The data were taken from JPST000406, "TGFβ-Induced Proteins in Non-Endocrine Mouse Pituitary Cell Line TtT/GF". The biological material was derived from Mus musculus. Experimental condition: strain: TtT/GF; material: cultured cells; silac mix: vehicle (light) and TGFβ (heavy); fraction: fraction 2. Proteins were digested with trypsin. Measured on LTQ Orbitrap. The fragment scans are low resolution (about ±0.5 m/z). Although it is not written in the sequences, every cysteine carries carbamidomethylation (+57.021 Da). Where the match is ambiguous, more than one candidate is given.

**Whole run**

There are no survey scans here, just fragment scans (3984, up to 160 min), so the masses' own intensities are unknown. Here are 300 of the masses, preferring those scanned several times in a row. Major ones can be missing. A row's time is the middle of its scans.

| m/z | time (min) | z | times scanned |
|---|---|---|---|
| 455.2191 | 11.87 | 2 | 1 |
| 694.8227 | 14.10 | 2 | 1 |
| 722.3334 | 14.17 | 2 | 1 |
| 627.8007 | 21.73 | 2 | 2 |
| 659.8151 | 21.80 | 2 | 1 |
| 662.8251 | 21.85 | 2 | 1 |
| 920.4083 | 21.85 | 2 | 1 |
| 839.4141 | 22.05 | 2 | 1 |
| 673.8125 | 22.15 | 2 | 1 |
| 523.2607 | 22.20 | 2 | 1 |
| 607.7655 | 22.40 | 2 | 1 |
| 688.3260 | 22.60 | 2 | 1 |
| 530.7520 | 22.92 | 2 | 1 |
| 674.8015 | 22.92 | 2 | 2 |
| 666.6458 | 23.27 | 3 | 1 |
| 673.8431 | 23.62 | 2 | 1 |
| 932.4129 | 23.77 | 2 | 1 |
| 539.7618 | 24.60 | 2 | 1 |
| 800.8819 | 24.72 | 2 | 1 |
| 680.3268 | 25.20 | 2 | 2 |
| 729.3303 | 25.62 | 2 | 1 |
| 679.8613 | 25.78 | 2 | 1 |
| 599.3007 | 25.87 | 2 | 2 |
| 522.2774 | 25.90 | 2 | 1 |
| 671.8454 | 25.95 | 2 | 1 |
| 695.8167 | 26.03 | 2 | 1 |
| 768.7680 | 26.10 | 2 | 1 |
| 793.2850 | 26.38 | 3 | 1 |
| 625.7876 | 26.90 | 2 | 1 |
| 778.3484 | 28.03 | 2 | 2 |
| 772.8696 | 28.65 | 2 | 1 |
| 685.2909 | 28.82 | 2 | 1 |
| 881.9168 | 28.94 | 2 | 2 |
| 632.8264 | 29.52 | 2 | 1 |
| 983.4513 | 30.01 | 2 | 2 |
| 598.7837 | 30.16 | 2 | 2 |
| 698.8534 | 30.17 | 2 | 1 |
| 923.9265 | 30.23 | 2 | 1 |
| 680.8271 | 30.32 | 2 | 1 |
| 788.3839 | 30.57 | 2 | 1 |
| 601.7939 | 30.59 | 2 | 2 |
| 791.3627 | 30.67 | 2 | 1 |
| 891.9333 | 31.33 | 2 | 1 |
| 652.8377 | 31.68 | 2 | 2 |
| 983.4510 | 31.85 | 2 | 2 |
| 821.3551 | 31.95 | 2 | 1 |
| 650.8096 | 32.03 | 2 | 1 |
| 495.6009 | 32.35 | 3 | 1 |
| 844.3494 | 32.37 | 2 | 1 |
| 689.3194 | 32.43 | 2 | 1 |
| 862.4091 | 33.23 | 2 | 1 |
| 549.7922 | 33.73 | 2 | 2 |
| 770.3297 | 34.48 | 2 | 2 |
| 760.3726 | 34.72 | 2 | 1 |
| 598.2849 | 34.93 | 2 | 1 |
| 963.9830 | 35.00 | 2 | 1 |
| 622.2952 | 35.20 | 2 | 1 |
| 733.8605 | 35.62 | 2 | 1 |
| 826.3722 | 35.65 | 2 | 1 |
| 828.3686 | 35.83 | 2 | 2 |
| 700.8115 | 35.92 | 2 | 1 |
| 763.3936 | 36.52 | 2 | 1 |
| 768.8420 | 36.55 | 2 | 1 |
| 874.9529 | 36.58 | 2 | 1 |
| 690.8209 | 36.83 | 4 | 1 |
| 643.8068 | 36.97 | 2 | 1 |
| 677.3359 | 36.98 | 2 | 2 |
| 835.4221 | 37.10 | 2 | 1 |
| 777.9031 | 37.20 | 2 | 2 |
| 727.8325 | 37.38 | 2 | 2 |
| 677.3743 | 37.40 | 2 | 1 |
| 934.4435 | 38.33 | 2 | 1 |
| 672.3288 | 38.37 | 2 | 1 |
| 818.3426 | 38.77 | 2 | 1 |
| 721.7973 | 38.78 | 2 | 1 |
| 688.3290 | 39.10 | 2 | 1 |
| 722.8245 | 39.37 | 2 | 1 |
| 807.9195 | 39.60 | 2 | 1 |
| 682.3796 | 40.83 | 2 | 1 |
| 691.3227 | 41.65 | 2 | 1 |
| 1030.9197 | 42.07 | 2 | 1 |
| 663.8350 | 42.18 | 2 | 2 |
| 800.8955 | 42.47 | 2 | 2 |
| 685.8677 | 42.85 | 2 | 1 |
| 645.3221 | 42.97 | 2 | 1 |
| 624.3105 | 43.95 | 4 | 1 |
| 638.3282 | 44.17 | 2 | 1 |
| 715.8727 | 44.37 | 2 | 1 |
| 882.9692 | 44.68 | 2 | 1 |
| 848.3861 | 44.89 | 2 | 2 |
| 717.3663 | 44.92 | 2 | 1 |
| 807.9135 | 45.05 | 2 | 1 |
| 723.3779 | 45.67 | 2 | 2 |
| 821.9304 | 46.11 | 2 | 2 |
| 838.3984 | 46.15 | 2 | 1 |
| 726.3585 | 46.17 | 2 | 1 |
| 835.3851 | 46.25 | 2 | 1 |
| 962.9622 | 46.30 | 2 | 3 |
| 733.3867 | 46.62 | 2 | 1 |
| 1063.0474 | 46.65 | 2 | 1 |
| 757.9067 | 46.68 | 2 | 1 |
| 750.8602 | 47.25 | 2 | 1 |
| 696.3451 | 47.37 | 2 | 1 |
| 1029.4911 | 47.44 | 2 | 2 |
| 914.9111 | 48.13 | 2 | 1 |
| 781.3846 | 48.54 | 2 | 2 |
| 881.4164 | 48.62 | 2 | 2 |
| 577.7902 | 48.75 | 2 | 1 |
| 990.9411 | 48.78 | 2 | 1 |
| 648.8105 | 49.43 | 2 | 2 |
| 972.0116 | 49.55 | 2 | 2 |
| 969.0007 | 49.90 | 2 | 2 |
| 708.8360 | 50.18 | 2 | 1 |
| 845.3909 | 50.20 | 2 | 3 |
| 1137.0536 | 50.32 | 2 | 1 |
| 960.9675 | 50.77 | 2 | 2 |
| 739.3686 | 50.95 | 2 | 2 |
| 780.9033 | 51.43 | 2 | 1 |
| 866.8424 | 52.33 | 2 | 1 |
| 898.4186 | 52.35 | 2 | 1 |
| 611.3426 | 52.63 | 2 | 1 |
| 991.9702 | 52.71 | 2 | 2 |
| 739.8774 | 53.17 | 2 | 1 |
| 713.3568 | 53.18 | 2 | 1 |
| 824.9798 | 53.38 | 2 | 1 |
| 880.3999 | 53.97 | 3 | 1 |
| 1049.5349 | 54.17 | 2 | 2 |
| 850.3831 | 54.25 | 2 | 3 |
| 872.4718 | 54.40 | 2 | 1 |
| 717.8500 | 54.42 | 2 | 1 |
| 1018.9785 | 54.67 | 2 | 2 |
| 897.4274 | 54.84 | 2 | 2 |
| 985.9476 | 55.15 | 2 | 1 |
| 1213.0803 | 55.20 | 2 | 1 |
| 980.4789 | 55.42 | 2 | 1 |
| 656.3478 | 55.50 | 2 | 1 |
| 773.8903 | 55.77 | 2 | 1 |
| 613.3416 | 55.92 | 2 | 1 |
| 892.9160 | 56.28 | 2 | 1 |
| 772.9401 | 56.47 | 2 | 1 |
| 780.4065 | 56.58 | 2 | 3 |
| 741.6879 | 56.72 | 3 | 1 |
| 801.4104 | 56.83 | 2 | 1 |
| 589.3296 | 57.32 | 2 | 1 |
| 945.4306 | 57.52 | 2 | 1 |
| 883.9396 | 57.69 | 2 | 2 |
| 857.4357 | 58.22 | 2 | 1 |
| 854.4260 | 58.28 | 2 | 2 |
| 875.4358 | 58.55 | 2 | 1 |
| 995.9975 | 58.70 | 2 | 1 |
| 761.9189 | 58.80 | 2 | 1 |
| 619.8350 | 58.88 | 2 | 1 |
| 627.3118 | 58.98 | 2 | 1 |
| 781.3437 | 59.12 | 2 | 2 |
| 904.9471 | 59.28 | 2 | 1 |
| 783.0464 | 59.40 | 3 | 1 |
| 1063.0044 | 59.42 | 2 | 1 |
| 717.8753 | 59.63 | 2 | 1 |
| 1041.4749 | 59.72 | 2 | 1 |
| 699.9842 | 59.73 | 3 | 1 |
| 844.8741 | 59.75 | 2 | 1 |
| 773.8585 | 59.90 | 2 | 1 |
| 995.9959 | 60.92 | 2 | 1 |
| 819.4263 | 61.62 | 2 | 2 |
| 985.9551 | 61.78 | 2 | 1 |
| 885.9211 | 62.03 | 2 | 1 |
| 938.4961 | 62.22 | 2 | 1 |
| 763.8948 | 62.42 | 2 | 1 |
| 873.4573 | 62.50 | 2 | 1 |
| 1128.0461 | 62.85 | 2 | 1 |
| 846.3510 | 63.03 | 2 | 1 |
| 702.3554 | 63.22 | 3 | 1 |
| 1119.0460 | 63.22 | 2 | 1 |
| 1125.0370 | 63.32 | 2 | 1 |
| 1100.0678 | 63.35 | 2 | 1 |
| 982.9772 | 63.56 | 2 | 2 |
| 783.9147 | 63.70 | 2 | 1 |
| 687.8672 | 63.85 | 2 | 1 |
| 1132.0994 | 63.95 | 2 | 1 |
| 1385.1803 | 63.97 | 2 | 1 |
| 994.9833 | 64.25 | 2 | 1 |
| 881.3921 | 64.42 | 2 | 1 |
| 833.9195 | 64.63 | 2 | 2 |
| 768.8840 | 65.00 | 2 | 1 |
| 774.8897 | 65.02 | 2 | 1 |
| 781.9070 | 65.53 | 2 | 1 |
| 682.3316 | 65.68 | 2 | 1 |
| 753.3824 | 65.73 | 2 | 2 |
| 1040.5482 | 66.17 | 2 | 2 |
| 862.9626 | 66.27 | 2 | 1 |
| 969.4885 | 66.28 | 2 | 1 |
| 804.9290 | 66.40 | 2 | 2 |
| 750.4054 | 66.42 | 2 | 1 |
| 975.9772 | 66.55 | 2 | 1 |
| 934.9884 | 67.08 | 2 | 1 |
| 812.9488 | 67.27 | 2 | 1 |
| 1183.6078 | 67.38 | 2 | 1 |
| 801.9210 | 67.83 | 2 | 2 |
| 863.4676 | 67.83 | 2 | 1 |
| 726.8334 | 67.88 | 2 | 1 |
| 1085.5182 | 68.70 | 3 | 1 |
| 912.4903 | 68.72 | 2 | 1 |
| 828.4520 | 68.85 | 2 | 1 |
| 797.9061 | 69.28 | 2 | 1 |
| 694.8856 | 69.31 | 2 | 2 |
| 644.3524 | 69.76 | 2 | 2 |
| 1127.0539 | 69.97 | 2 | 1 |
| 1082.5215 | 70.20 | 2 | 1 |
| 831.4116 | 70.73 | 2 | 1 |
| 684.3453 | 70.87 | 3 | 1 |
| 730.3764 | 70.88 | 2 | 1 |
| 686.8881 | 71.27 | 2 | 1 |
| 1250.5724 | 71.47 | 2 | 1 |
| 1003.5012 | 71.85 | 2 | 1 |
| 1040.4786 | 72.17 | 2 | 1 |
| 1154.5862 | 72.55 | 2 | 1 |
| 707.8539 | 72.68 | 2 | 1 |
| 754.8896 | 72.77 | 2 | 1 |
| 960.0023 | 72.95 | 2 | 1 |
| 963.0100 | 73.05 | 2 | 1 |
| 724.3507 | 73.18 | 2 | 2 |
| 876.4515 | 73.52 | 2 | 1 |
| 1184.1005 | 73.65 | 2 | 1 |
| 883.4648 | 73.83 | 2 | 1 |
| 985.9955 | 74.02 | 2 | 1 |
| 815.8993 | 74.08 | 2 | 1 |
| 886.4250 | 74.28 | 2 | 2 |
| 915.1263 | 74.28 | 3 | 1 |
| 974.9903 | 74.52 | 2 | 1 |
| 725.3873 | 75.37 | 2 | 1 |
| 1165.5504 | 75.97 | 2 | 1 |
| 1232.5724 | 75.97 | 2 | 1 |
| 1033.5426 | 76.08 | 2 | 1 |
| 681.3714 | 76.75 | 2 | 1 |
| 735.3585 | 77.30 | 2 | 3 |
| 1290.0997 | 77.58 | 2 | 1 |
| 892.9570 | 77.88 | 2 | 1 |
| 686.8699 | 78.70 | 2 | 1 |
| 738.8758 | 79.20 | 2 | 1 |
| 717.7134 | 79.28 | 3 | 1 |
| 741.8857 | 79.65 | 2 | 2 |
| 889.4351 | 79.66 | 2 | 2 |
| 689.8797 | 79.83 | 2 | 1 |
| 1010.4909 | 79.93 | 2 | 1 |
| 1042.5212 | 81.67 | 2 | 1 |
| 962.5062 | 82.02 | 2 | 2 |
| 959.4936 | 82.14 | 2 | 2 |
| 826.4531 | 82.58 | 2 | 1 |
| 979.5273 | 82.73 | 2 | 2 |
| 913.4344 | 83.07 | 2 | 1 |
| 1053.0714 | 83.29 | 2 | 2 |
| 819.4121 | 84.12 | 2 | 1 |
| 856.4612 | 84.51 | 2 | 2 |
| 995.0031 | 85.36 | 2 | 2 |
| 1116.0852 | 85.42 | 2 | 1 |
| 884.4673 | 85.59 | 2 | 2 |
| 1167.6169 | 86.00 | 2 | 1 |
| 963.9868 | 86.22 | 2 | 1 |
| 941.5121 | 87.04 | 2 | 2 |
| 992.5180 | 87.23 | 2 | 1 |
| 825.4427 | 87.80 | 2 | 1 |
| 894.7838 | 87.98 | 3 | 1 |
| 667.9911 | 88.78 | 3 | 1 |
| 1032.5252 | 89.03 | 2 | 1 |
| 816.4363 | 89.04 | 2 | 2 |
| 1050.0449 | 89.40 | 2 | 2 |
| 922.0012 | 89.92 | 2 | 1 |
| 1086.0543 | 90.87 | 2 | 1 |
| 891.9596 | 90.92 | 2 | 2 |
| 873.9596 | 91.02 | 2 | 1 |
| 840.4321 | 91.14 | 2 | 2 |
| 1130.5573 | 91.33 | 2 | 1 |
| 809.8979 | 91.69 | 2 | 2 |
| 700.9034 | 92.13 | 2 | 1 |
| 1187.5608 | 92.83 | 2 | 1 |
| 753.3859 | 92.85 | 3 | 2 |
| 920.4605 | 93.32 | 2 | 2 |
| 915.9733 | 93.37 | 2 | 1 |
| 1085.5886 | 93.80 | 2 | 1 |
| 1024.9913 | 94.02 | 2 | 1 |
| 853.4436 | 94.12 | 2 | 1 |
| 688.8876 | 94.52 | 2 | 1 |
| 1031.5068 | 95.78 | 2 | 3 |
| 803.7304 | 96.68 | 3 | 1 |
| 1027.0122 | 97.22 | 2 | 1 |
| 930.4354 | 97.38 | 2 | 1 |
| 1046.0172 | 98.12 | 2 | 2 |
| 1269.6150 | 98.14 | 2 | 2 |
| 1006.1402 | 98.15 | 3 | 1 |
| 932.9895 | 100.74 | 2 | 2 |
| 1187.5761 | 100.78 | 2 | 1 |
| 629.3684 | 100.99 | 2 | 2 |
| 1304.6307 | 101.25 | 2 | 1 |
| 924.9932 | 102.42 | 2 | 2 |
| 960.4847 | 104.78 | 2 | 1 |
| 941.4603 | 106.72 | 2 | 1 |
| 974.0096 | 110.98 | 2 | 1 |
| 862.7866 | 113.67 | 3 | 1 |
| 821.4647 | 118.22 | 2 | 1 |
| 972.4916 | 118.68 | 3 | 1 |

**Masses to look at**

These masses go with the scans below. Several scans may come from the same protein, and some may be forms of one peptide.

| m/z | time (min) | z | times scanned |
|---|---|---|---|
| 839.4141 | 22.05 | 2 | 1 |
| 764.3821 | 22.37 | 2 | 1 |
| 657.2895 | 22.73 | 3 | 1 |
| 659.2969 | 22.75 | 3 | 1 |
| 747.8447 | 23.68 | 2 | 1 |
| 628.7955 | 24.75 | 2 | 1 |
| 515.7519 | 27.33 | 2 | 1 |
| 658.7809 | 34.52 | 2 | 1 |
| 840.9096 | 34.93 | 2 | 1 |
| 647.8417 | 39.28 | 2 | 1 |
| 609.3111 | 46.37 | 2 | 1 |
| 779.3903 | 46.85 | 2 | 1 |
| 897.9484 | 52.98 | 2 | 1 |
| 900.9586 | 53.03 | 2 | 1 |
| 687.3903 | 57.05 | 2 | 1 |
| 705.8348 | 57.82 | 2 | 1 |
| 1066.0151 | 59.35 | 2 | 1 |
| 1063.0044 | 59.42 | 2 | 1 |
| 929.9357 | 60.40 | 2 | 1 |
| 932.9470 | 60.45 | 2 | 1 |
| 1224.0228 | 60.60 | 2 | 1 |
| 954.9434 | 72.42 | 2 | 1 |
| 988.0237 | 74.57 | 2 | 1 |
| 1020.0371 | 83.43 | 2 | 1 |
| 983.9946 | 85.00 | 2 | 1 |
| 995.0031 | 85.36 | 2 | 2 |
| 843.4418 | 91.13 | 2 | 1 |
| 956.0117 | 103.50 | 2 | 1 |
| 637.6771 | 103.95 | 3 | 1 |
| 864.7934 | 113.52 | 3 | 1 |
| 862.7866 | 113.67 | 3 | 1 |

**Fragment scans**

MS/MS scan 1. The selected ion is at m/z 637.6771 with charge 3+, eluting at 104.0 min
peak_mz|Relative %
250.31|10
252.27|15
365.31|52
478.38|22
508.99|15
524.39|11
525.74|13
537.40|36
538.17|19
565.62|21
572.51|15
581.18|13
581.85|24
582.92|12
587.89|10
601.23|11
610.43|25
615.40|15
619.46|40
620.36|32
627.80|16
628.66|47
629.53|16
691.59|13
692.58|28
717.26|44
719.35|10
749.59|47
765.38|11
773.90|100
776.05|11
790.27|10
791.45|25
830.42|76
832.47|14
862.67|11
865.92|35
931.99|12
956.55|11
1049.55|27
Likeliest peptide: QESGYLIEEIGDVLLAR(+6)
Est. probability: 0.99
From: Rho guanine nucleotide exchange factor 1 (Arhgef1, Q61210)
Marked peaks: 252.27 y2, 365.31 y3, 478.38 y4, 581.85 b10++, 610.43 b11++, 692.58 y6, 717.26 b13++, 749.59 y7, 773.90 b14++, 791.45 b7, 830.42 b15++, 862.67 y8, 865.92 b16++, 1049.55 b9

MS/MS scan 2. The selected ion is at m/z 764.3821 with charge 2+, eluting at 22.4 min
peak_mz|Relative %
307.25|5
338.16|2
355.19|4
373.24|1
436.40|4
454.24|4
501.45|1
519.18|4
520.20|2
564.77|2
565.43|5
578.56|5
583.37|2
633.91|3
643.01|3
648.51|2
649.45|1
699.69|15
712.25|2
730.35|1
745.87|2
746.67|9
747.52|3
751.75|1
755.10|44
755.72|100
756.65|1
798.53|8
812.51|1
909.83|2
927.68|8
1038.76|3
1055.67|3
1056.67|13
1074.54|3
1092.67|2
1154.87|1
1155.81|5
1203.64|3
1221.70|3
Likeliest peptide: ENEVEEVK(+6)EEGPK(+6)
Est. probability: 0.99
From: SERPINE1 mRNA-binding protein 1 (Serbp1, Q9CY58)
Marked peaks: 307.25 y3, 355.19 b3-H2O, 373.24 b3, 436.40 y4, 454.24 b4-H2O, 565.43 y5, 578.56 y10++, 583.37 b5-H2O, 643.01 y11++, 699.69 y6, 755.72 prec-H2O++, 798.53 y7, 812.51 b7-NH3, 927.68 y8, 1038.76 y9-H2O, 1056.67 y9, 1074.54 b9-H2O, 1092.67 b9, 1155.81 y10, 1203.64 b10-H2O, 1221.70 b10

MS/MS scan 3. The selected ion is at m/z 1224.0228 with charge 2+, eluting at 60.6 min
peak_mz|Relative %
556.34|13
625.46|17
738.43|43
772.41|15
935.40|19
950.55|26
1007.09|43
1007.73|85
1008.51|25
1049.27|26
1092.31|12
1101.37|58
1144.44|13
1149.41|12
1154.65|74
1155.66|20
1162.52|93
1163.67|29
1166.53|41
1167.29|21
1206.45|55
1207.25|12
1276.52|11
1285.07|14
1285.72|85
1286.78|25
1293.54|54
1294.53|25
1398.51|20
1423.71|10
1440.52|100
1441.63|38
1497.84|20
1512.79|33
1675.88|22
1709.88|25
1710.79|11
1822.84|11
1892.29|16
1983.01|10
Likeliest peptide: DMHGDSEYNIMFGPDICGPGTK(+6)
Est. probability: 0.99
From: Calreticulin (Calr, P14211)
Marked peaks: 556.34 b5, 625.46 y6, 738.43 y7, 772.41 b7, 935.40 b8, 950.55 y9, 1007.73 y10, 1049.27 b9, 1092.31 y20-H2O++, 1101.37 y20++, 1144.44 b10-H2O, 1154.65 y11, 1155.66 y11 iso1, 1162.52 b10, 1163.67 b10 iso1, 1166.53 y21++, 1276.52 b11-NH3, 1285.72 y12, 1286.78 y12 iso1, 1293.54 b11, 1294.53 b11 iso1, 1398.51 y13, 1423.71 b12-NH3, 1440.52 b12, 1441.63 b12 iso1, 1497.84 b13, 1512.79 y14, 1675.88 y15, 1709.88 b15, 1710.79 b15 iso1, 1822.84 b16, 1983.01 b17

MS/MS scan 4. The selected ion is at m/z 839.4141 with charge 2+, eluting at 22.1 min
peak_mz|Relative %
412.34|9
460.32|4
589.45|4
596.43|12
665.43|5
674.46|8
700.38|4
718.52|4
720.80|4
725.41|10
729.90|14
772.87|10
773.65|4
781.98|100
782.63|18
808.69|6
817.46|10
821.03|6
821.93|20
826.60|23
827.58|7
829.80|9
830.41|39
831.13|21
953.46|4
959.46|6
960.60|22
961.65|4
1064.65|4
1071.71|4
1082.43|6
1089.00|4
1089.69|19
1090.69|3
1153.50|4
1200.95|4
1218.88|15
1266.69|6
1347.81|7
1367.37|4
Likeliest peptide: DSQEEEK(+6)TEALTSAK(+6)
Est. probability: 0.99
From: Gelsolin (Gsn, P13020)
Marked peaks: 412.34 y4, 460.32 b4, 589.45 b5, 596.43 y6, 665.43 y12-H2O++, 674.46 y12++, 700.38 b6-H2O, 718.52 b6, 725.41 y7, 772.87 y14-H2O++, 781.98 y14++, 826.60 y8, 827.58 y8 iso1, 830.41 prec-H2O++, 953.46 b8, 960.60 y9, 961.65 y9 iso1, 1064.65 b9-H2O, 1071.71 y10-H2O, 1082.43 b9, 1089.69 y10, 1090.69 y10 iso1, 1153.50 b10, 1218.88 y11, 1266.69 b11, 1347.81 y12

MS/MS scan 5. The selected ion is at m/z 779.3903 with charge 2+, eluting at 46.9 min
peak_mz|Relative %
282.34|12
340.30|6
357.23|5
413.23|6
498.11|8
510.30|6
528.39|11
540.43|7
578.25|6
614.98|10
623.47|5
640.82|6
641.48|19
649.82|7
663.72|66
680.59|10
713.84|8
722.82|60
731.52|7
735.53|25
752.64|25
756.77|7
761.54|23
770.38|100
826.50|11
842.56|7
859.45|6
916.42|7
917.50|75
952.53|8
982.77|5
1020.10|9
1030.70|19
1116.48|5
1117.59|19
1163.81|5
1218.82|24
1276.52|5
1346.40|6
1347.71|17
Likeliest peptide: LPETSLFETEETR(+6)
Est. probability: 0.99
From: Lysine--tRNA ligase (Kars1, Q99MN1)
Marked peaks: 282.34 y2, 340.30 b3, 413.23 a4, 510.30 b5-H2O, 528.39 b5, 540.43 y4, 641.48 y5 or b6, 722.82 y12++, 917.50 y7, 1030.70 y8, 1117.59 y9, 1218.82 y10, 1347.71 y11

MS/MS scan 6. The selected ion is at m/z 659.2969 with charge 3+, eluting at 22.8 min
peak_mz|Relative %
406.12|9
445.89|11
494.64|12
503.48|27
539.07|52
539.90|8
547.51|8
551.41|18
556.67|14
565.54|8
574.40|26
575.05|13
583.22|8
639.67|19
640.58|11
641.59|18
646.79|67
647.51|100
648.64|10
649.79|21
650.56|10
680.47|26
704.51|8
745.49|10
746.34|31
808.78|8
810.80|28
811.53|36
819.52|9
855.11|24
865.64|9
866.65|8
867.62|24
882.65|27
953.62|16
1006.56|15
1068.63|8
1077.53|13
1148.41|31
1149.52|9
Likeliest peptide: QNLEGDHNDAAMETEAPK(+6)
Est. probability: 0.99
From: Heat shock 70 kDa protein 4L (Hspa4l, P48722)
Marked peaks: 503.48 b9-H2O++, 539.07 b10-H2O++, 551.41 y5, 574.40 b11-H2O++, 680.47 y6, 704.51 b13-H2O++, 746.34 y14++, 811.53 y7, 819.52 b15-H2O++, 855.11 b16-H2O++, 867.62 y16++, 882.65 y8, 953.62 y9, 1068.63 y10, 1077.53 b10-NH3

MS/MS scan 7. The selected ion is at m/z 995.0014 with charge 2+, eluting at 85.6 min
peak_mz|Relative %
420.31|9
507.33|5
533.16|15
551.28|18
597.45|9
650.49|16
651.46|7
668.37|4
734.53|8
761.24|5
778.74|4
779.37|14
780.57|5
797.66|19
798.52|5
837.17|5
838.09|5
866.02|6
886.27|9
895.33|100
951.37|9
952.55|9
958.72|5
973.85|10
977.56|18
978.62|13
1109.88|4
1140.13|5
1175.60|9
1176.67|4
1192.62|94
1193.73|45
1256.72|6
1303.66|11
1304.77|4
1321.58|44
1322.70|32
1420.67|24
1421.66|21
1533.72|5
Likeliest peptide: SLPASLVEPDFVM(ox)TDFAK(+6)
Est. probability: 0.90
From: Ubiquitin-like modifier-activating enzyme 1 (Uba1, Q02053)
Marked peaks: 551.28 b6-H2O, 650.49 b7-H2O, 651.46 b7-H2O iso1, 668.37 b7, 734.53 y6, 779.37 b8-H2O, 797.66 b8, 798.52 b8 iso1, 886.27 y16-H2O++, 895.33 y16++, 951.37 y17++, 1175.60 y10-NH3, 1176.67 y10-NH3 iso1, 1192.62 y10, 1193.73 y10 iso1, 1303.66 y11-H2O, 1321.58 y11, 1322.70 y11 iso1, 1420.67 y12, 1421.66 y12 iso1, 1533.72 y13

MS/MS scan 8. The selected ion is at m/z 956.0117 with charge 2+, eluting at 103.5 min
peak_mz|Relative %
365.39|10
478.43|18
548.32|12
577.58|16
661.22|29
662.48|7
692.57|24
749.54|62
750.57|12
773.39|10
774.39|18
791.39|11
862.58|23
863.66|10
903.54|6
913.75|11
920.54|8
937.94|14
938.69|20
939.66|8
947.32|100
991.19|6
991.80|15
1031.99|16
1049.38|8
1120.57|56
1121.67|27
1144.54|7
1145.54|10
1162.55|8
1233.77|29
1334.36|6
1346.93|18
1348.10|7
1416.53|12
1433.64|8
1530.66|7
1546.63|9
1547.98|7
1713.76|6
The same neutral mass as scan 1, at another charge and at about the same time. Recurring here: that scan's b7, b9, y3, y4, y6, y7 and y8.
Likeliest peptide: QESGYLIEEIGDVLLAR(+6)
Est. probability: 0.99
From: Rho guanine nucleotide exchange factor 1 (Arhgef1, Q61210)
Marked peaks: 365.39 y3, 478.43 y4, 548.32 b5-NH3, 577.58 y5, 661.22 b6-NH3, 692.57 y6, 749.54 y7, 750.57 y7 iso1, 773.39 b7-H2O, 774.39 b7-NH3, 791.39 b7, 862.58 y8, 863.66 y8 iso1, 903.54 b8-NH3, 920.54 b8, 947.32 prec-H2O++, 991.80 y9, 1049.38 b9, 1120.57 y10, 1121.67 y10 iso1, 1144.54 b10-H2O, 1145.54 b10-NH3, 1162.55 b10, 1233.77 y11, 1346.93 y12, 1348.10 y12 iso1, 1433.64 b13, 1546.63 b14, 1713.76 b16-NH3

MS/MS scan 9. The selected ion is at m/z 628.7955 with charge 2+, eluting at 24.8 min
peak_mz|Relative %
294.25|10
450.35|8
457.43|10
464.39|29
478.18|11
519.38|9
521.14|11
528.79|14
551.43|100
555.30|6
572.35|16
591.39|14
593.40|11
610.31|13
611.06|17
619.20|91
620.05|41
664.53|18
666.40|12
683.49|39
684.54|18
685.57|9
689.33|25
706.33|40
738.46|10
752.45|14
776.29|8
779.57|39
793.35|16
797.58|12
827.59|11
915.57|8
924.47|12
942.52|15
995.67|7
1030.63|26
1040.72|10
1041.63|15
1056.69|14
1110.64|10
Likeliest peptide: AENYDISPADR(+6)
Est. probability: 0.99
From: Ubiquitin-like modifier-activating enzyme 1 (Uba1, Q02053)
Marked peaks: 450.35 a4, 464.39 y4, 478.18 b4, 528.79 y9++, 551.43 y5, 593.40 b5, 664.53 y6, 689.33 b6-NH3, 706.33 b6, 776.29 b7-NH3, 779.57 y7, 793.35 b7, 942.52 y8, 1056.69 y9

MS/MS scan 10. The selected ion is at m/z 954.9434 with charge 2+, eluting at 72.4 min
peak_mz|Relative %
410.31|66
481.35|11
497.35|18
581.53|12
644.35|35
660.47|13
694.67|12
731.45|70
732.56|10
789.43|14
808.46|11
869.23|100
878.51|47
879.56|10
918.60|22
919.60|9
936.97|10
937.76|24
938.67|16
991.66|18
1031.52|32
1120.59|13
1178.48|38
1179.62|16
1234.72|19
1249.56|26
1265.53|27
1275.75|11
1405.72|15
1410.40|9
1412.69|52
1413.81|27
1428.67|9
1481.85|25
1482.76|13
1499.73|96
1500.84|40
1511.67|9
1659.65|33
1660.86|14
Likeliest peptide: GDPQVYEELFSYACPK(+6)
Est. probability: 0.99
From: Eukaryotic translation initiation factor 3 subunit L (Eif3l, Q8QZY1)
Marked peaks: 410.31 y3, 481.35 y4, 497.35 b5, 644.35 y5, 660.47 b6, 731.45 y6, 732.56 y6 iso1, 789.43 b7, 869.23 y14++, 878.51 y7, 879.56 y7 iso1, 918.60 b8, 919.60 b8 iso1, 991.66 y8, 1031.52 b9, 1120.59 y9, 1178.48 b10, 1179.62 b10 iso1, 1249.56 y10, 1265.53 b11, 1412.69 y11, 1413.81 y11 iso1, 1428.67 b12, 1481.85 b13-H2O, 1499.73 b13, 1500.84 b13 iso1, 1511.67 y12, 1659.65 b14

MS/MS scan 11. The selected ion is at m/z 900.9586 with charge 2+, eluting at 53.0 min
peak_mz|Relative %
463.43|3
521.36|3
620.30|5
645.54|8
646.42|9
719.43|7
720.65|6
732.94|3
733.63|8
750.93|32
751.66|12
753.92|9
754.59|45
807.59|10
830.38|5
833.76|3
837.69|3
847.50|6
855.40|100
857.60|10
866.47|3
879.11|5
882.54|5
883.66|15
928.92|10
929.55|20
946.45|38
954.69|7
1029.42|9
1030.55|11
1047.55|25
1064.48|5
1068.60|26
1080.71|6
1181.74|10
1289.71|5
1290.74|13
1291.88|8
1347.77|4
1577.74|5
Likeliest peptide: VYEEVLNVTPNDGFAK(+6)
Est. probability: 0.90
From: Aspartyl/asparaginyl beta-hydroxylase (Asph, Q8BSY0)
Marked peaks: 521.36 b4, 620.30 b5, 733.63 b6, 754.59 y7, 830.38 b7-NH3, 847.50 b7, 855.40 y8, 929.55 b8-NH3, 946.45 b8, 954.69 y9, 1029.42 b9-H2O, 1030.55 b9-NH3, 1047.55 b9, 1068.60 y10, 1181.74 y11, 1577.74 b14

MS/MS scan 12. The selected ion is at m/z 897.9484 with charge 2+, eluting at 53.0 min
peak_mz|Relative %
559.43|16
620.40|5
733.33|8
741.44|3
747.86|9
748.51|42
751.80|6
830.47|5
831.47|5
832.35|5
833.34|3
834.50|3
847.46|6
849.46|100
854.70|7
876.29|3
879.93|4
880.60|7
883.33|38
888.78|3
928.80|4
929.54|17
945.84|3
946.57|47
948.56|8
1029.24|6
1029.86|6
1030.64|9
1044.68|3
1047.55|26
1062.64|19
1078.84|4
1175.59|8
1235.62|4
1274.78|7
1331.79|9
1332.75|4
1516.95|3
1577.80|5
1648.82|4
Against scan 11, this peptide measures about 6.02 Da lighter. The peaks in common include scan 11's b5, b6, b7, b8, b9 and b14. Shifted by that mass: scan 11's y7 to 748.51, y8 to 849.46, y9 to 948.56, y10 to 1062.64, y11 to 1175.59.
Likeliest peptide: VYEEVLNVTPNDGFAK
Est. probability: 0.99
From: Aspartyl/asparaginyl beta-hydroxylase (Asph, Q8BSY0)
Marked peaks: 620.40 b5, 733.33 b6, 748.51 y7, 830.47 b7-NH3, 831.47 y8-H2O, 847.46 b7, 849.46 y8, 929.54 b8-NH3, 946.57 b8, 948.56 y9, 1030.64 b9-NH3, 1044.68 y10-H2O, 1047.55 b9, 1062.64 y10, 1175.59 y11, 1274.78 y12, 1577.80 b14, 1648.82 b15

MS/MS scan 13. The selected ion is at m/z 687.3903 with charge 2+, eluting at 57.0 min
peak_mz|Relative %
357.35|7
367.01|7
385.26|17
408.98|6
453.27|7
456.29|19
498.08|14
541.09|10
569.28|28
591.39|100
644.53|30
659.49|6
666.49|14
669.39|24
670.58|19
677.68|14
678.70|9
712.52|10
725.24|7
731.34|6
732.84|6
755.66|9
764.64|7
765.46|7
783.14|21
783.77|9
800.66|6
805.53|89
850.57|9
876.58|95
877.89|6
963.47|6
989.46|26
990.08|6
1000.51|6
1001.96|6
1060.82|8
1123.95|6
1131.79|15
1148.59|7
Likeliest peptide: LEAALADVPELAR(+6)
Est. probability: 0.99
From: 1,4-alpha-glucan-branching enzyme (Gbe1, Q9D6Y9)
Marked peaks: 357.35 a4, 385.26 b4, 569.28 b6, 591.39 y5, 666.49 b7-H2O, 765.46 b8-H2O, 805.53 y7, 876.58 y8, 989.46 y9, 1060.82 y10, 1131.79 y11

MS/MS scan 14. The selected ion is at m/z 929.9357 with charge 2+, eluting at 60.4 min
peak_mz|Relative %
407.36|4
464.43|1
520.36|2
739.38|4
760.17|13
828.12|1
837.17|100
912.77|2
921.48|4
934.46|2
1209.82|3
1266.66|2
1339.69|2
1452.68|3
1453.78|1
Likeliest peptide: GEPGPPDCDGPLFLPYK
Est. probability: 0.90
From: Ribosome-binding protein 1 (Rrbp1, Q99PL5)
Marked peaks: 407.36 y3, 520.36 y4, 760.17 y13++, 837.17 y15++, 1209.82 y10, 1339.69 b13, 1452.68 b14, 1453.78 b14 iso1

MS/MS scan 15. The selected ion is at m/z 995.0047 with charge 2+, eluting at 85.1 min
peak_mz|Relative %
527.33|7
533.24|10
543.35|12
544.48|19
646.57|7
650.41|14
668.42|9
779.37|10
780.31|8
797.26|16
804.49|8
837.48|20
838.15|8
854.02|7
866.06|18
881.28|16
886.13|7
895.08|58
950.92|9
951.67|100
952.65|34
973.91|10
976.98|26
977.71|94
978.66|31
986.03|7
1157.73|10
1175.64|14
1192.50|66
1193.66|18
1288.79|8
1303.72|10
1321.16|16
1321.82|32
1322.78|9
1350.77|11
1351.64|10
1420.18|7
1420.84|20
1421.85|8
The same precursor as scan 7 and at about the same time. Shared peaks include scan 7's b7, b8, y10, y11, y12, y16++ and y17++.
Likeliest peptide: SLPASLVEPDFVM(ox)TDFAK(+6)
Est. probability: 0.90
From: Ubiquitin-like modifier-activating enzyme 1 (Uba1, Q02053)
Marked peaks: 650.41 b7-H2O, 668.42 b7, 779.37 b8-H2O, 797.26 b8, 837.48 y15-H2O++, 886.13 y16-H2O++, 895.08 y16++, 951.67 y17++, 986.03 prec-H2O++, 1192.50 y10, 1193.66 y10 iso1, 1321.82 y11, 1322.78 y11 iso1, 1420.84 y12, 1421.85 y12 iso1

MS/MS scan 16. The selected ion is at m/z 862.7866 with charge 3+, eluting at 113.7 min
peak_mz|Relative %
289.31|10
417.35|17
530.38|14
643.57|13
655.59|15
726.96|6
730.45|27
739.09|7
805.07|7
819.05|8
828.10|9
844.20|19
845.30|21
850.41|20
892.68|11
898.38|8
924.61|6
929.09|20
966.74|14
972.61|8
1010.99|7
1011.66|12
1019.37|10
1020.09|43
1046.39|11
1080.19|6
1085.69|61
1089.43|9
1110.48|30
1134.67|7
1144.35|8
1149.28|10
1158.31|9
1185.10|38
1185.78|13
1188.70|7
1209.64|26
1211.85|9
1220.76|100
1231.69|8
Likeliest peptide: AEVQNLGGELVVSGVDSAMSLIQAAK
Est. probability: 0.99
From: Catenin alpha-1 (Ctnna1, P26231)
Marked peaks: 289.31 y3, 417.35 y4, 530.38 y5, 643.57 y6, 655.59 b6, 726.96 b15++, 730.45 y7, 739.09 y15++, 819.05 b17-H2O++, 828.10 b17++, 845.30 y17++, 898.38 b9, 929.09 b19++ or y19-H2O++, 966.74 y20++, 972.61 b20++, 1011.66 b10, 1020.09 b21-H2O++, 1080.19 y22++, 1085.69 b22++, 1110.48 b11, 1134.67 y11, 1144.35 y23++, 1185.10 b24++, 1209.64 b12, 1211.85 b25-H2O++, 1220.76 b25++

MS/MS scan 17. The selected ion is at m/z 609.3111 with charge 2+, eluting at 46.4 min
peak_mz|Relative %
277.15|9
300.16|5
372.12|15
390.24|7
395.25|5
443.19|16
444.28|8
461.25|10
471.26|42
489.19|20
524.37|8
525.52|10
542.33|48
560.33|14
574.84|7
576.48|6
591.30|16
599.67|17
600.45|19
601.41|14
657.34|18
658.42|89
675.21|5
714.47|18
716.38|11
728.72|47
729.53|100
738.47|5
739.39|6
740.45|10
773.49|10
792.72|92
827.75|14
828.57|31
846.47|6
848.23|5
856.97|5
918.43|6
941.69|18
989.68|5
Likeliest peptide: EFLVAGGEDFK(+6)
Est. probability: 0.99
From: Serine-threonine kinase receptor-associated protein (Strap, Q9Z1Z2)
Marked peaks: 277.15 b2, 300.16 y2, 372.12 b3-H2O, 390.24 b3, 461.25 a4, 471.26 y9++ or b4-H2O, 489.19 b4, 542.33 b5-H2O, 560.33 b5, 600.45 prec-H2O++, 658.42 y6, 729.53 y7, 828.57 y8, 918.43 b9, 941.69 y9

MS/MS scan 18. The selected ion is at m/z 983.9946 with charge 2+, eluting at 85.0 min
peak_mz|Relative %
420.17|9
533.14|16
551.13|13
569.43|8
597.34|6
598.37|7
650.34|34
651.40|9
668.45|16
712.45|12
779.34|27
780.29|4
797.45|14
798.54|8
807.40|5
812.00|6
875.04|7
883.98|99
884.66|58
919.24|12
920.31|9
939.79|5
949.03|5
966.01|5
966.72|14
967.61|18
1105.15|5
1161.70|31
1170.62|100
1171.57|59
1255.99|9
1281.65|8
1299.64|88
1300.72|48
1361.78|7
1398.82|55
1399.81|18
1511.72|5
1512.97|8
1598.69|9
Against scan 7, this peptide measures about 22.01 Da lighter. Recurring here: scan 7's b7 and b8. Shifted by that mass: scan 7's y6 to 712.45, y10 to 1170.62, y11 to 1299.64, y12 to 1398.82, y13 to 1511.72.
Likeliest peptide: SLPASLVEPDFVMTDFAK
Est. probability: 0.90
From: Ubiquitin-like modifier-activating enzyme 1 (Uba1, Q02053)
Marked peaks: 551.13 b6-H2O, 569.43 b6, 650.34 y11++ or b7-H2O, 668.45 b7, 712.45 y6, 779.34 b8-H2O, 780.29 b8-H2O iso1, 797.45 b8, 798.54 b8 iso1, 875.04 y16-H2O++, 883.98 y16++, 1170.62 y10, 1171.57 y10 iso1, 1281.65 y11-H2O, 1299.64 y11, 1300.72 y11 iso1, 1398.82 y12, 1399.81 y12 iso1, 1511.72 y13, 1598.69 y14

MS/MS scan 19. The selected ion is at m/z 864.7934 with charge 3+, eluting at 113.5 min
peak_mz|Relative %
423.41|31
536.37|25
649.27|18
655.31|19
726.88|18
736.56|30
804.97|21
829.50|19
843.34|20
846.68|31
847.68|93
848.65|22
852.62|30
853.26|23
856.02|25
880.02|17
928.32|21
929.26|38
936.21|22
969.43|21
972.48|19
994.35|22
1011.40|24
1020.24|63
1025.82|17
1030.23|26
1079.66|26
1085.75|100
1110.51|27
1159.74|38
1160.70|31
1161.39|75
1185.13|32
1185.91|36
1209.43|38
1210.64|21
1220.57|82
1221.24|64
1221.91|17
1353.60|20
Relative to scan 16, the neutral mass is about 6.02 Da heavier. The peaks in common include that scan's b10, b11, b12, b15++, b20++, b22++, b24++ and b25++. Moved by the same mass, divided by the ion's charge: scan 16's y4 to 423.41, y5 to 536.37, y7 to 736.56, y20++ to 969.43.
Likeliest peptide: AEVQNLGGELVVSGVDSAMSLIQAAK(+6)
Est. probability: 0.90
From: Catenin alpha-1 (Ctnna1, P26231)
Marked peaks: 423.41 y4, 536.37 y5, 655.31 b6, 726.88 b15++, 736.56 y7, 847.68 y17++, 929.26 b19++, 969.43 y20++, 972.48 b20++, 994.35 b10-NH3, 1011.40 b10, 1020.24 b21-H2O++, 1025.82 y21++ or y10, 1085.75 b22++, 1110.51 b11, 1185.13 b24++, 1209.43 b12, 1220.57 b25++, 1353.60 b14

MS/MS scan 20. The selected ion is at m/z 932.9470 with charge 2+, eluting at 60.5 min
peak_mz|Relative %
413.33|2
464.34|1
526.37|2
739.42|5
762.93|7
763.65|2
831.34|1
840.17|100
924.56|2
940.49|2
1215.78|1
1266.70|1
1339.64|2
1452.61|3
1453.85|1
Relative to scan 14, the neutral mass is about 6.02 Da heavier. Shared peaks include that scan's b13 and b14. Shifted by that mass, divided by the ion's charge: that scan's y3 to 413.33, y4 to 526.37, y13++ to 762.93, y15++ to 840.17.
Likeliest peptide: GEPGPPDCDGPLFLPYK(+6)
Est. probability: 0.90
From: Ribosome-binding protein 1 (Rrbp1, Q99PL5)
Marked peaks: 413.33 y3, 526.37 y4, 762.93 y13++, 840.17 y15++, 1339.64 b13, 1452.61 b14

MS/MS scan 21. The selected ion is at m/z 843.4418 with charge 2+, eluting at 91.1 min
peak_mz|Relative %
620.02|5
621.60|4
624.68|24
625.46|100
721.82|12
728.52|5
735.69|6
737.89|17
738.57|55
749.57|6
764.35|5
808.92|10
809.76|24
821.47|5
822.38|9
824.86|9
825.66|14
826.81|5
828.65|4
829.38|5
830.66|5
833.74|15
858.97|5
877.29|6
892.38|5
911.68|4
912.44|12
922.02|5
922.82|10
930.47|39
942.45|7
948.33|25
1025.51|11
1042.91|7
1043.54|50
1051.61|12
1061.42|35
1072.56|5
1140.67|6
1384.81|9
Likeliest peptide: TSISDMELALPDFLK(+6)
Est. probability: 0.99
From: Cartilage-associated protein (Crtap, Q9CYD3)
Marked peaks: 625.46 y5, 738.57 y6, 749.57 y13++, 764.35 b7, 809.76 y7, 877.29 b8, 922.82 y8, 930.47 b9-H2O, 948.33 b9, 1043.54 b10-H2O, 1051.61 y9, 1061.42 b10, 1140.67 b11-H2O, 1384.81 y12

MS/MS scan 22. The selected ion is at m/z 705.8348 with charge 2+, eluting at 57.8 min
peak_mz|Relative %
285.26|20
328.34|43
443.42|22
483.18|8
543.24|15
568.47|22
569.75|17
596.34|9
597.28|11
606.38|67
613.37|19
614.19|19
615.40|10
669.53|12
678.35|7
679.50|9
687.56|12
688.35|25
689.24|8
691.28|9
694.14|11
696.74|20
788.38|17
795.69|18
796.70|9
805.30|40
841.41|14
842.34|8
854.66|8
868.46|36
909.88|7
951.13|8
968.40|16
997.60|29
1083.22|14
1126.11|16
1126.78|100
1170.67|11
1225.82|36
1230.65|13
Likeliest peptide: NAVEEYVYDFR(+6)
Est. probability: 0.99
From: Heat shock 70 kDa protein 4L (Hspa4l, P48722)
Marked peaks: 285.26 b3, 328.34 y2, 443.42 y3, 543.24 b5, 606.38 y4, 613.37 y9++, 678.35 a6, 688.35 b6-H2O or y5-NH3, 696.74 prec-H2O++, 788.38 b7-NH3, 805.30 b7, 868.46 y6, 968.40 b8, 997.60 y7, 1126.78 y8, 1225.82 y9, 1230.65 b10

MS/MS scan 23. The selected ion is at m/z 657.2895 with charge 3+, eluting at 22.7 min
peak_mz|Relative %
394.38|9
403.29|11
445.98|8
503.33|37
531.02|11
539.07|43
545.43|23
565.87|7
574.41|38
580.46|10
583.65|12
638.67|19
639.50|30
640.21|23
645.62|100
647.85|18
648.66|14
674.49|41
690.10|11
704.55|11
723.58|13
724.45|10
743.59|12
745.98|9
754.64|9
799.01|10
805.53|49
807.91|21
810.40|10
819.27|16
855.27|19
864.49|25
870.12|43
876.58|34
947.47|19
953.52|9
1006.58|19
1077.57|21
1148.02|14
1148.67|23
Against scan 6, the neutral mass is about 6.02 Da lighter. Shifted by that mass: scan 6's y5 to 545.43, y6 to 674.49, y7 to 805.53, y8 to 876.58, y9 to 947.47.
Likeliest peptide: QNLEGDHNDAAMETEAPK
Est. probability: 0.90
From: Heat shock 70 kDa protein 4L (Hspa4l, P48722)
Marked peaks: 403.29 y7++, 503.33 b9-H2O++, 539.07 y15+++ or b10-H2O++, 545.43 y5, 574.41 b11-H2O++, 583.65 b11++, 639.50 b6-H2O, 674.49 y6, 704.55 b13-H2O++, 743.59 y14++, 799.01 y15-H2O++, 805.53 y7, 807.91 y15++, 876.58 y8, 947.47 y9, 1077.57 b10-NH3

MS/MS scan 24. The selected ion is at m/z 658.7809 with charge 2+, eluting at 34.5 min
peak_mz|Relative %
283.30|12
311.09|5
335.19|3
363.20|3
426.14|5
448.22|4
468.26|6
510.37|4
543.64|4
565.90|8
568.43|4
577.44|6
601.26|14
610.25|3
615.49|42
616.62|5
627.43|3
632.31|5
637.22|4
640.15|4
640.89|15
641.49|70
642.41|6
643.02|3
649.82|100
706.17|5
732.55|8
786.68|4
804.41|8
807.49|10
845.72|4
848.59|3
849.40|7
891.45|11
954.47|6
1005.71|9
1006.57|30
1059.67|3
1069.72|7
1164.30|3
Likeliest peptide: YFDSGDYNMAK(+6)
Est. probability: 0.99
From: Alpha-endosulfine (Ensa, P60840) (or a close relative)
Marked peaks: 283.30 a2, 311.09 b2, 426.14 b3, 577.44 y10++, 632.31 y5, 649.82 prec-H2O++, 804.41 y7, 891.45 y8, 1006.57 y9

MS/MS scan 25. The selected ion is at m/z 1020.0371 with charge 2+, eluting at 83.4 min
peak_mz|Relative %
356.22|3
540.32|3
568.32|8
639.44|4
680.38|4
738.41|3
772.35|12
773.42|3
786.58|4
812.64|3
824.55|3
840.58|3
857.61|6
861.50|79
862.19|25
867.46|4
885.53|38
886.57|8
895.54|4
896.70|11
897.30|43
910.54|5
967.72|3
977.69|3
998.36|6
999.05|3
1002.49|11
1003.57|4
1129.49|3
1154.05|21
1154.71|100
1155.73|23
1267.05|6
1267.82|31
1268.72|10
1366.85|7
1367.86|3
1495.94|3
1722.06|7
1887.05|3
Likeliest peptide: FVAPEEVLPFTEGDILEK(+6)
Est. probability: 0.99
From: Translation initiation factor eIF2B subunit beta (Eif2b2, Q99LD9)
Marked peaks: 680.38 y6, 772.35 b7, 773.42 b7 iso1, 857.61 a8, 861.50 y15++, 867.46 b8-H2O, 885.53 b8, 886.57 b8 iso1, 897.30 y16++, 910.54 y8, 1129.49 b10, 1154.71 y10, 1155.73 y10 iso1, 1267.82 y11, 1268.72 y11 iso1, 1366.85 y12, 1367.86 y12 iso1, 1495.94 y13, 1722.06 y15, 1887.05 b17

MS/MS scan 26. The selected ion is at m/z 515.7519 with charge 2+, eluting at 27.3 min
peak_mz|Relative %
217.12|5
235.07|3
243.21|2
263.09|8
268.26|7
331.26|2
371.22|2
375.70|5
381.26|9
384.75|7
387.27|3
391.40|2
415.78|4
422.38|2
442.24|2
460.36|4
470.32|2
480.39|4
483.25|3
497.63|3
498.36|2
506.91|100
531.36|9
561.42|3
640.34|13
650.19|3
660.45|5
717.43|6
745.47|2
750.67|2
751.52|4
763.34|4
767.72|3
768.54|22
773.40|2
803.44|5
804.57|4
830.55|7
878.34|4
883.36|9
Likeliest peptide: FDQCVLDK(+6)
Est. probability: 0.99
From: NADH dehydrogenase [ubiquinone] 1 alpha subcomplex subunit 8 (Ndufa8, Q9DCJ5)
Marked peaks: 235.07 a2, 263.09 b2, 268.26 y2, 381.26 y3, 384.75 y6++, 480.39 y4, 506.91 prec-H2O++, 640.34 y5, 650.19 b5, 745.47 b6-H2O, 763.34 b6, 768.54 y6, 878.34 b7, 883.36 y7

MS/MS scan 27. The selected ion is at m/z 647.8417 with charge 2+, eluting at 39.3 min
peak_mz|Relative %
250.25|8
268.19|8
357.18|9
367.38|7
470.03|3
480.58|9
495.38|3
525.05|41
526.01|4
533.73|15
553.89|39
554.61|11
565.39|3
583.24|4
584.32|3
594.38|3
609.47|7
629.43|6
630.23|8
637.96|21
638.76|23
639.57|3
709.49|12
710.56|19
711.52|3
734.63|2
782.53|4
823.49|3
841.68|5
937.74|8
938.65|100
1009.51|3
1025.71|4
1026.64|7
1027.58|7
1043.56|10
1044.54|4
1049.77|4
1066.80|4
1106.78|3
Likeliest peptide: LDQPMTEIVSR(+6)
Est. probability: 0.99
From: Ubiquitin-like modifier-activating enzyme 1 (Uba1, Q02053)
Marked peaks: 250.25 y2-H2O, 268.19 y2, 357.18 b3, 367.38 y3, 470.03 y8++, 480.58 y4, 525.05 y9-H2O++, 533.73 y9++, 609.47 y5, 638.76 prec-H2O++, 710.56 y6, 711.52 y6 iso1, 823.49 y7-H2O, 841.68 y7, 938.65 y8, 1009.51 b9-H2O, 1027.58 b9, 1049.77 y9-NH3, 1066.80 y9

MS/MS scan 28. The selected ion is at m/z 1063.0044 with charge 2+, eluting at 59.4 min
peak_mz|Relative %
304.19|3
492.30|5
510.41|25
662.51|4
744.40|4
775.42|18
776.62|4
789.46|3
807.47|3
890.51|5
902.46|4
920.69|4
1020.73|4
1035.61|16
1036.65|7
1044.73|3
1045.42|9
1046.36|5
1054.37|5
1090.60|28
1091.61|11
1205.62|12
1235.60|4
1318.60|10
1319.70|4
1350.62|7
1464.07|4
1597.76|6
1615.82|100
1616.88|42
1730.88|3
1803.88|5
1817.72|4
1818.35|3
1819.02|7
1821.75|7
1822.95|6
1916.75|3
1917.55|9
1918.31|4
Likeliest peptide: HAVSDPSILDSLDLNEDER
Est. probability: 0.99
From: Eukaryotic translation initiation factor 2 subunit 1 (Eif2s1, Q6ZWX6)
Marked peaks: 304.19 y2, 492.30 b5-H2O, 510.41 b5, 662.51 y5, 775.42 y6, 776.62 y6 iso1, 789.46 b8-H2O, 807.47 b8, 890.51 y7, 902.46 b9-H2O, 920.69 b9, 1035.61 b10, 1036.65 b10 iso1, 1090.60 y9, 1091.61 y9 iso1, 1205.62 y10, 1235.60 b12, 1318.60 y11, 1319.70 y11 iso1, 1350.62 b13, 1597.76 y14-H2O, 1615.82 y14, 1616.88 y14 iso1, 1730.88 y15, 1803.88 b17-H2O, 1817.72 y16, 1821.75 b17, 1822.95 b17 iso1

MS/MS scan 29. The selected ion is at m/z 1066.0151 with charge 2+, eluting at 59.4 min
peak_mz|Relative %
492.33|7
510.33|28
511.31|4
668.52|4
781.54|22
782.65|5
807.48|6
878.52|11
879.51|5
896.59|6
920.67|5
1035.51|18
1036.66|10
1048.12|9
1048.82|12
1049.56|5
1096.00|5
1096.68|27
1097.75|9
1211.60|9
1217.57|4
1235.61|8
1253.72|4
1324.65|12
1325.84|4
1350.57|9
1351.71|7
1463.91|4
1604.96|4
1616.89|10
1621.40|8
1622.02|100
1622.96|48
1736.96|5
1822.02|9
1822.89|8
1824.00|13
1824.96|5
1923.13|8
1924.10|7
Relative to scan 28, the neutral mass is about 6.02 Da heavier. Shared peaks include scan 28's b5, b8, b9, b10, b12, b13 and b17. Moved by the same mass: that scan's y5 to 668.52, y6 to 781.54, y7 to 896.59, y9 to 1096.68, y10 to 1211.60.
Likeliest peptide: HAVSDPSILDSLDLNEDER(+6)
Est. probability: 0.99
From: Eukaryotic translation initiation factor 2 subunit 1 (Eif2s1, Q6ZWX6)
Marked peaks: 492.33 b5-H2O, 510.33 b5, 511.31 b5 iso1, 668.52 y5, 781.54 y6, 782.65 y6 iso1, 807.48 b8, 878.52 y7-H2O, 896.59 y7, 920.67 b9, 1035.51 b10, 1036.66 b10 iso1, 1096.68 y9, 1097.75 y9 iso1, 1211.60 y10, 1217.57 b12-H2O, 1235.61 b12, 1324.65 y11, 1325.84 y11 iso1, 1350.57 b13, 1351.71 b13 iso1, 1463.91 b14, 1604.96 y14-NH3, 1622.02 y14, 1622.96 y14 iso1, 1736.96 y15, 1822.02 b17, 1822.89 b17 iso1, 1824.00 y16, 1824.96 y16 iso1, 1923.13 y17, 1924.10 y17 iso1

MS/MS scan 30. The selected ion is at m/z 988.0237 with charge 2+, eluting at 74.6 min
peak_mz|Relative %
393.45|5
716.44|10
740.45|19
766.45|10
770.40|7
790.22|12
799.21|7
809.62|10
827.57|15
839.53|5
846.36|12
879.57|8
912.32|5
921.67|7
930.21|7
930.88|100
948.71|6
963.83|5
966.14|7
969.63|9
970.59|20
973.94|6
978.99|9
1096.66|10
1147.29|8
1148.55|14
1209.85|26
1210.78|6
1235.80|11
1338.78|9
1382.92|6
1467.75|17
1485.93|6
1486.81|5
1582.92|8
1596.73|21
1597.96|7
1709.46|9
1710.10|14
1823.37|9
Likeliest peptide: DR(+6)DVTFSPATIEEELIK(+6)
Est. probability: 0.99
From: Mesencephalic astrocyte-derived neurotrophic factor (Manf, Q9CXI5)
Marked peaks: 393.45 b3, 740.45 b6, 766.45 y6, 809.62 b7-H2O, 827.57 b7, 879.57 y7, 912.32 b16++, 921.67 y16-H2O++, 930.88 y16++, 978.99 prec-H2O++, 1096.66 b10, 1148.55 y10, 1209.85 b11, 1210.78 b11 iso1, 1235.80 y11, 1338.78 b12, 1382.92 y12, 1467.75 b13, 1582.92 y14, 1596.73 b14, 1710.10 b15

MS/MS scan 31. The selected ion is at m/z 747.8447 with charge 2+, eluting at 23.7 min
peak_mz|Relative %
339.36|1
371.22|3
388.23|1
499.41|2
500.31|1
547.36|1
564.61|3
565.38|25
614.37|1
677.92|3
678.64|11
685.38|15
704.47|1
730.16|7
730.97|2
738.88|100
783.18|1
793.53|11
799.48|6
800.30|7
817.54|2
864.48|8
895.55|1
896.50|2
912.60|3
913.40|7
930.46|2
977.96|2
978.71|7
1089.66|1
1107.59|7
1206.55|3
Likeliest peptide: QCVENADLPEGEK(+6)
Est. probability: 0.99
From: 26S proteasome non-ATPase regulatory subunit 1 (Psmd1, Q3TXS7)
Marked peaks: 339.36 y3, 371.22 b3-NH3, 565.38 y5, 678.64 y6, 685.38 b6-NH3, 738.88 prec-H2O++, 793.53 y7, 799.48 b7-H2O, 800.30 b7-NH3, 817.54 b7, 864.48 y8, 912.60 b8-H2O, 913.40 b8-NH3, 930.46 b8, 978.71 y9, 1107.59 y10, 1206.55 y11

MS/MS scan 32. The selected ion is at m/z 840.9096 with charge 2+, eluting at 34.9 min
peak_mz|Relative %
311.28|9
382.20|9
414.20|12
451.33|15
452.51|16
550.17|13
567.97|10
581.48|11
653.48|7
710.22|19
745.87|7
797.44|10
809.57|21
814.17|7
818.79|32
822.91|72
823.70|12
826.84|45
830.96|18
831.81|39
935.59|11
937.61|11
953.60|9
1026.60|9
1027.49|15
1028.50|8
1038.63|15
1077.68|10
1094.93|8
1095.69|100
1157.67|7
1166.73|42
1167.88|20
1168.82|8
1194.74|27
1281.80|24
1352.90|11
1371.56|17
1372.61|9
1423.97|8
Likeliest peptide: EQAASVGTQVEEAAER(+6)
Est. probability: 0.99
From: E3 ubiquitin-protein ligase TRIM56 (Trim56, Q80VI1)
Marked peaks: 311.28 b3-H2O, 382.20 b4-H2O, 452.51 y4, 581.48 y5, 809.57 y7, 831.81 prec-H2O++, 937.61 y8, 953.60 b10-H2O, 1038.63 y9, 1077.68 y10-H2O, 1095.69 y10, 1194.74 y11, 1281.80 y12, 1352.90 y13, 1423.97 y14

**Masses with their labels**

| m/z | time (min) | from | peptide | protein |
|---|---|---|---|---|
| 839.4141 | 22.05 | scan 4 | DSQEEEK(+6)TEALTSAK(+6) | Gsn |
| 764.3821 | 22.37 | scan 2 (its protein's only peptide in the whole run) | ENEVEEVK(+6)EEGPK(+6) | Serbp1 (rests on one peptide) |
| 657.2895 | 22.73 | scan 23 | QNLEGDHNDAAMETEAPK | Hspa4l |
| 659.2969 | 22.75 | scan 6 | QNLEGDHNDAAMETEAPK(+6) | Hspa4l |
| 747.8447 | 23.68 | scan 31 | QCVENADLPEGEK(+6) | Psmd1 |
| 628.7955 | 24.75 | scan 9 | AENYDISPADR(+6) | Uba1 |
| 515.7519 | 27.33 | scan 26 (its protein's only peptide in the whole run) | FDQCVLDK(+6) | Ndufa8 (rests on one peptide) |
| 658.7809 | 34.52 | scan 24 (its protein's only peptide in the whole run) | YFDSGDYNMAK(+6) | Ensa (or a close relative) (rests on one peptide) |
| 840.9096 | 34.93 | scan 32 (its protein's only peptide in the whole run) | EQAASVGTQVEEAAER(+6) | Trim56 (rests on one peptide) |
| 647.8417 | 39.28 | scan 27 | LDQPMTEIVSR(+6) | Uba1 |
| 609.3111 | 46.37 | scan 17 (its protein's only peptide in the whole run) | EFLVAGGEDFK(+6) | Strap (rests on one peptide) |
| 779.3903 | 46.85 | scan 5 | LPETSLFETEETR(+6) | Kars1 |
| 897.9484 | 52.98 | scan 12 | VYEEVLNVTPNDGFAK | Asph |
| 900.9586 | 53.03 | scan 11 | VYEEVLNVTPNDGFAK(+6) | Asph |
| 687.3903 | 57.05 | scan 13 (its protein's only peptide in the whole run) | LEAALADVPELAR(+6) | Gbe1 (rests on one peptide) |
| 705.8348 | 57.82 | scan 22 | NAVEEYVYDFR(+6) | Hspa4l |
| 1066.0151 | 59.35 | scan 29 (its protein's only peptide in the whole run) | HAVSDPSILDSLDLNEDER(+6) | Eif2s1 (rests on one peptide) |
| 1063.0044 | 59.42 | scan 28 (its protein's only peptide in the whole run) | HAVSDPSILDSLDLNEDER | Eif2s1 (rests on one peptide) |
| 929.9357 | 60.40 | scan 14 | GEPGPPDCDGPLFLPYK | Rrbp1 |
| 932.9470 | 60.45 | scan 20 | GEPGPPDCDGPLFLPYK(+6) | Rrbp1 |
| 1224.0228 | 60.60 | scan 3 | DMHGDSEYNIMFGPDICGPGTK(+6) | Calr |
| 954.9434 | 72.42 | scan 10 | GDPQVYEELFSYACPK(+6) | Eif3l |
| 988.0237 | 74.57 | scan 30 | DR(+6)DVTFSPATIEEELIK(+6) | Manf |
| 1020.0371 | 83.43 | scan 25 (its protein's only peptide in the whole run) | FVAPEEVLPFTEGDILEK(+6) | Eif2b2 (rests on one peptide) |
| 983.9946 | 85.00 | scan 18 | SLPASLVEPDFVMTDFAK | Uba1 |
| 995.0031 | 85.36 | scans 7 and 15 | SLPASLVEPDFVM(ox)TDFAK(+6) | Uba1 |
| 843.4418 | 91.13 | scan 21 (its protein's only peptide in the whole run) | TSISDMELALPDFLK(+6) | Crtap (rests on one peptide) |
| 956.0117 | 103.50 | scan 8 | QESGYLIEEIGDVLLAR(+6) | Arhgef1 |
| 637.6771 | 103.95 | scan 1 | QESGYLIEEIGDVLLAR(+6) | Arhgef1 |
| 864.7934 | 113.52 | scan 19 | AEVQNLGGELVVSGVDSAMSLIQAAK(+6) | Ctnna1 |
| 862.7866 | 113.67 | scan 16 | AEVQNLGGELVVSGVDSAMSLIQAAK | Ctnna1 |

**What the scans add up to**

- Scans 6, 22 and 23: 2 peptides of Heat shock 70 kDa protein 4L (Hspa4l, P48722). These scans cover residues 501-518 and 622-632 of its 838 residues.
- Scans 7, 9, 15, 18 and 27: 3 peptides of Ubiquitin-like modifier-activating enzyme 1 (Uba1, Q02053). These scans cover residues 305-322, 870-880 and 1011-1021 of its 1058 residues.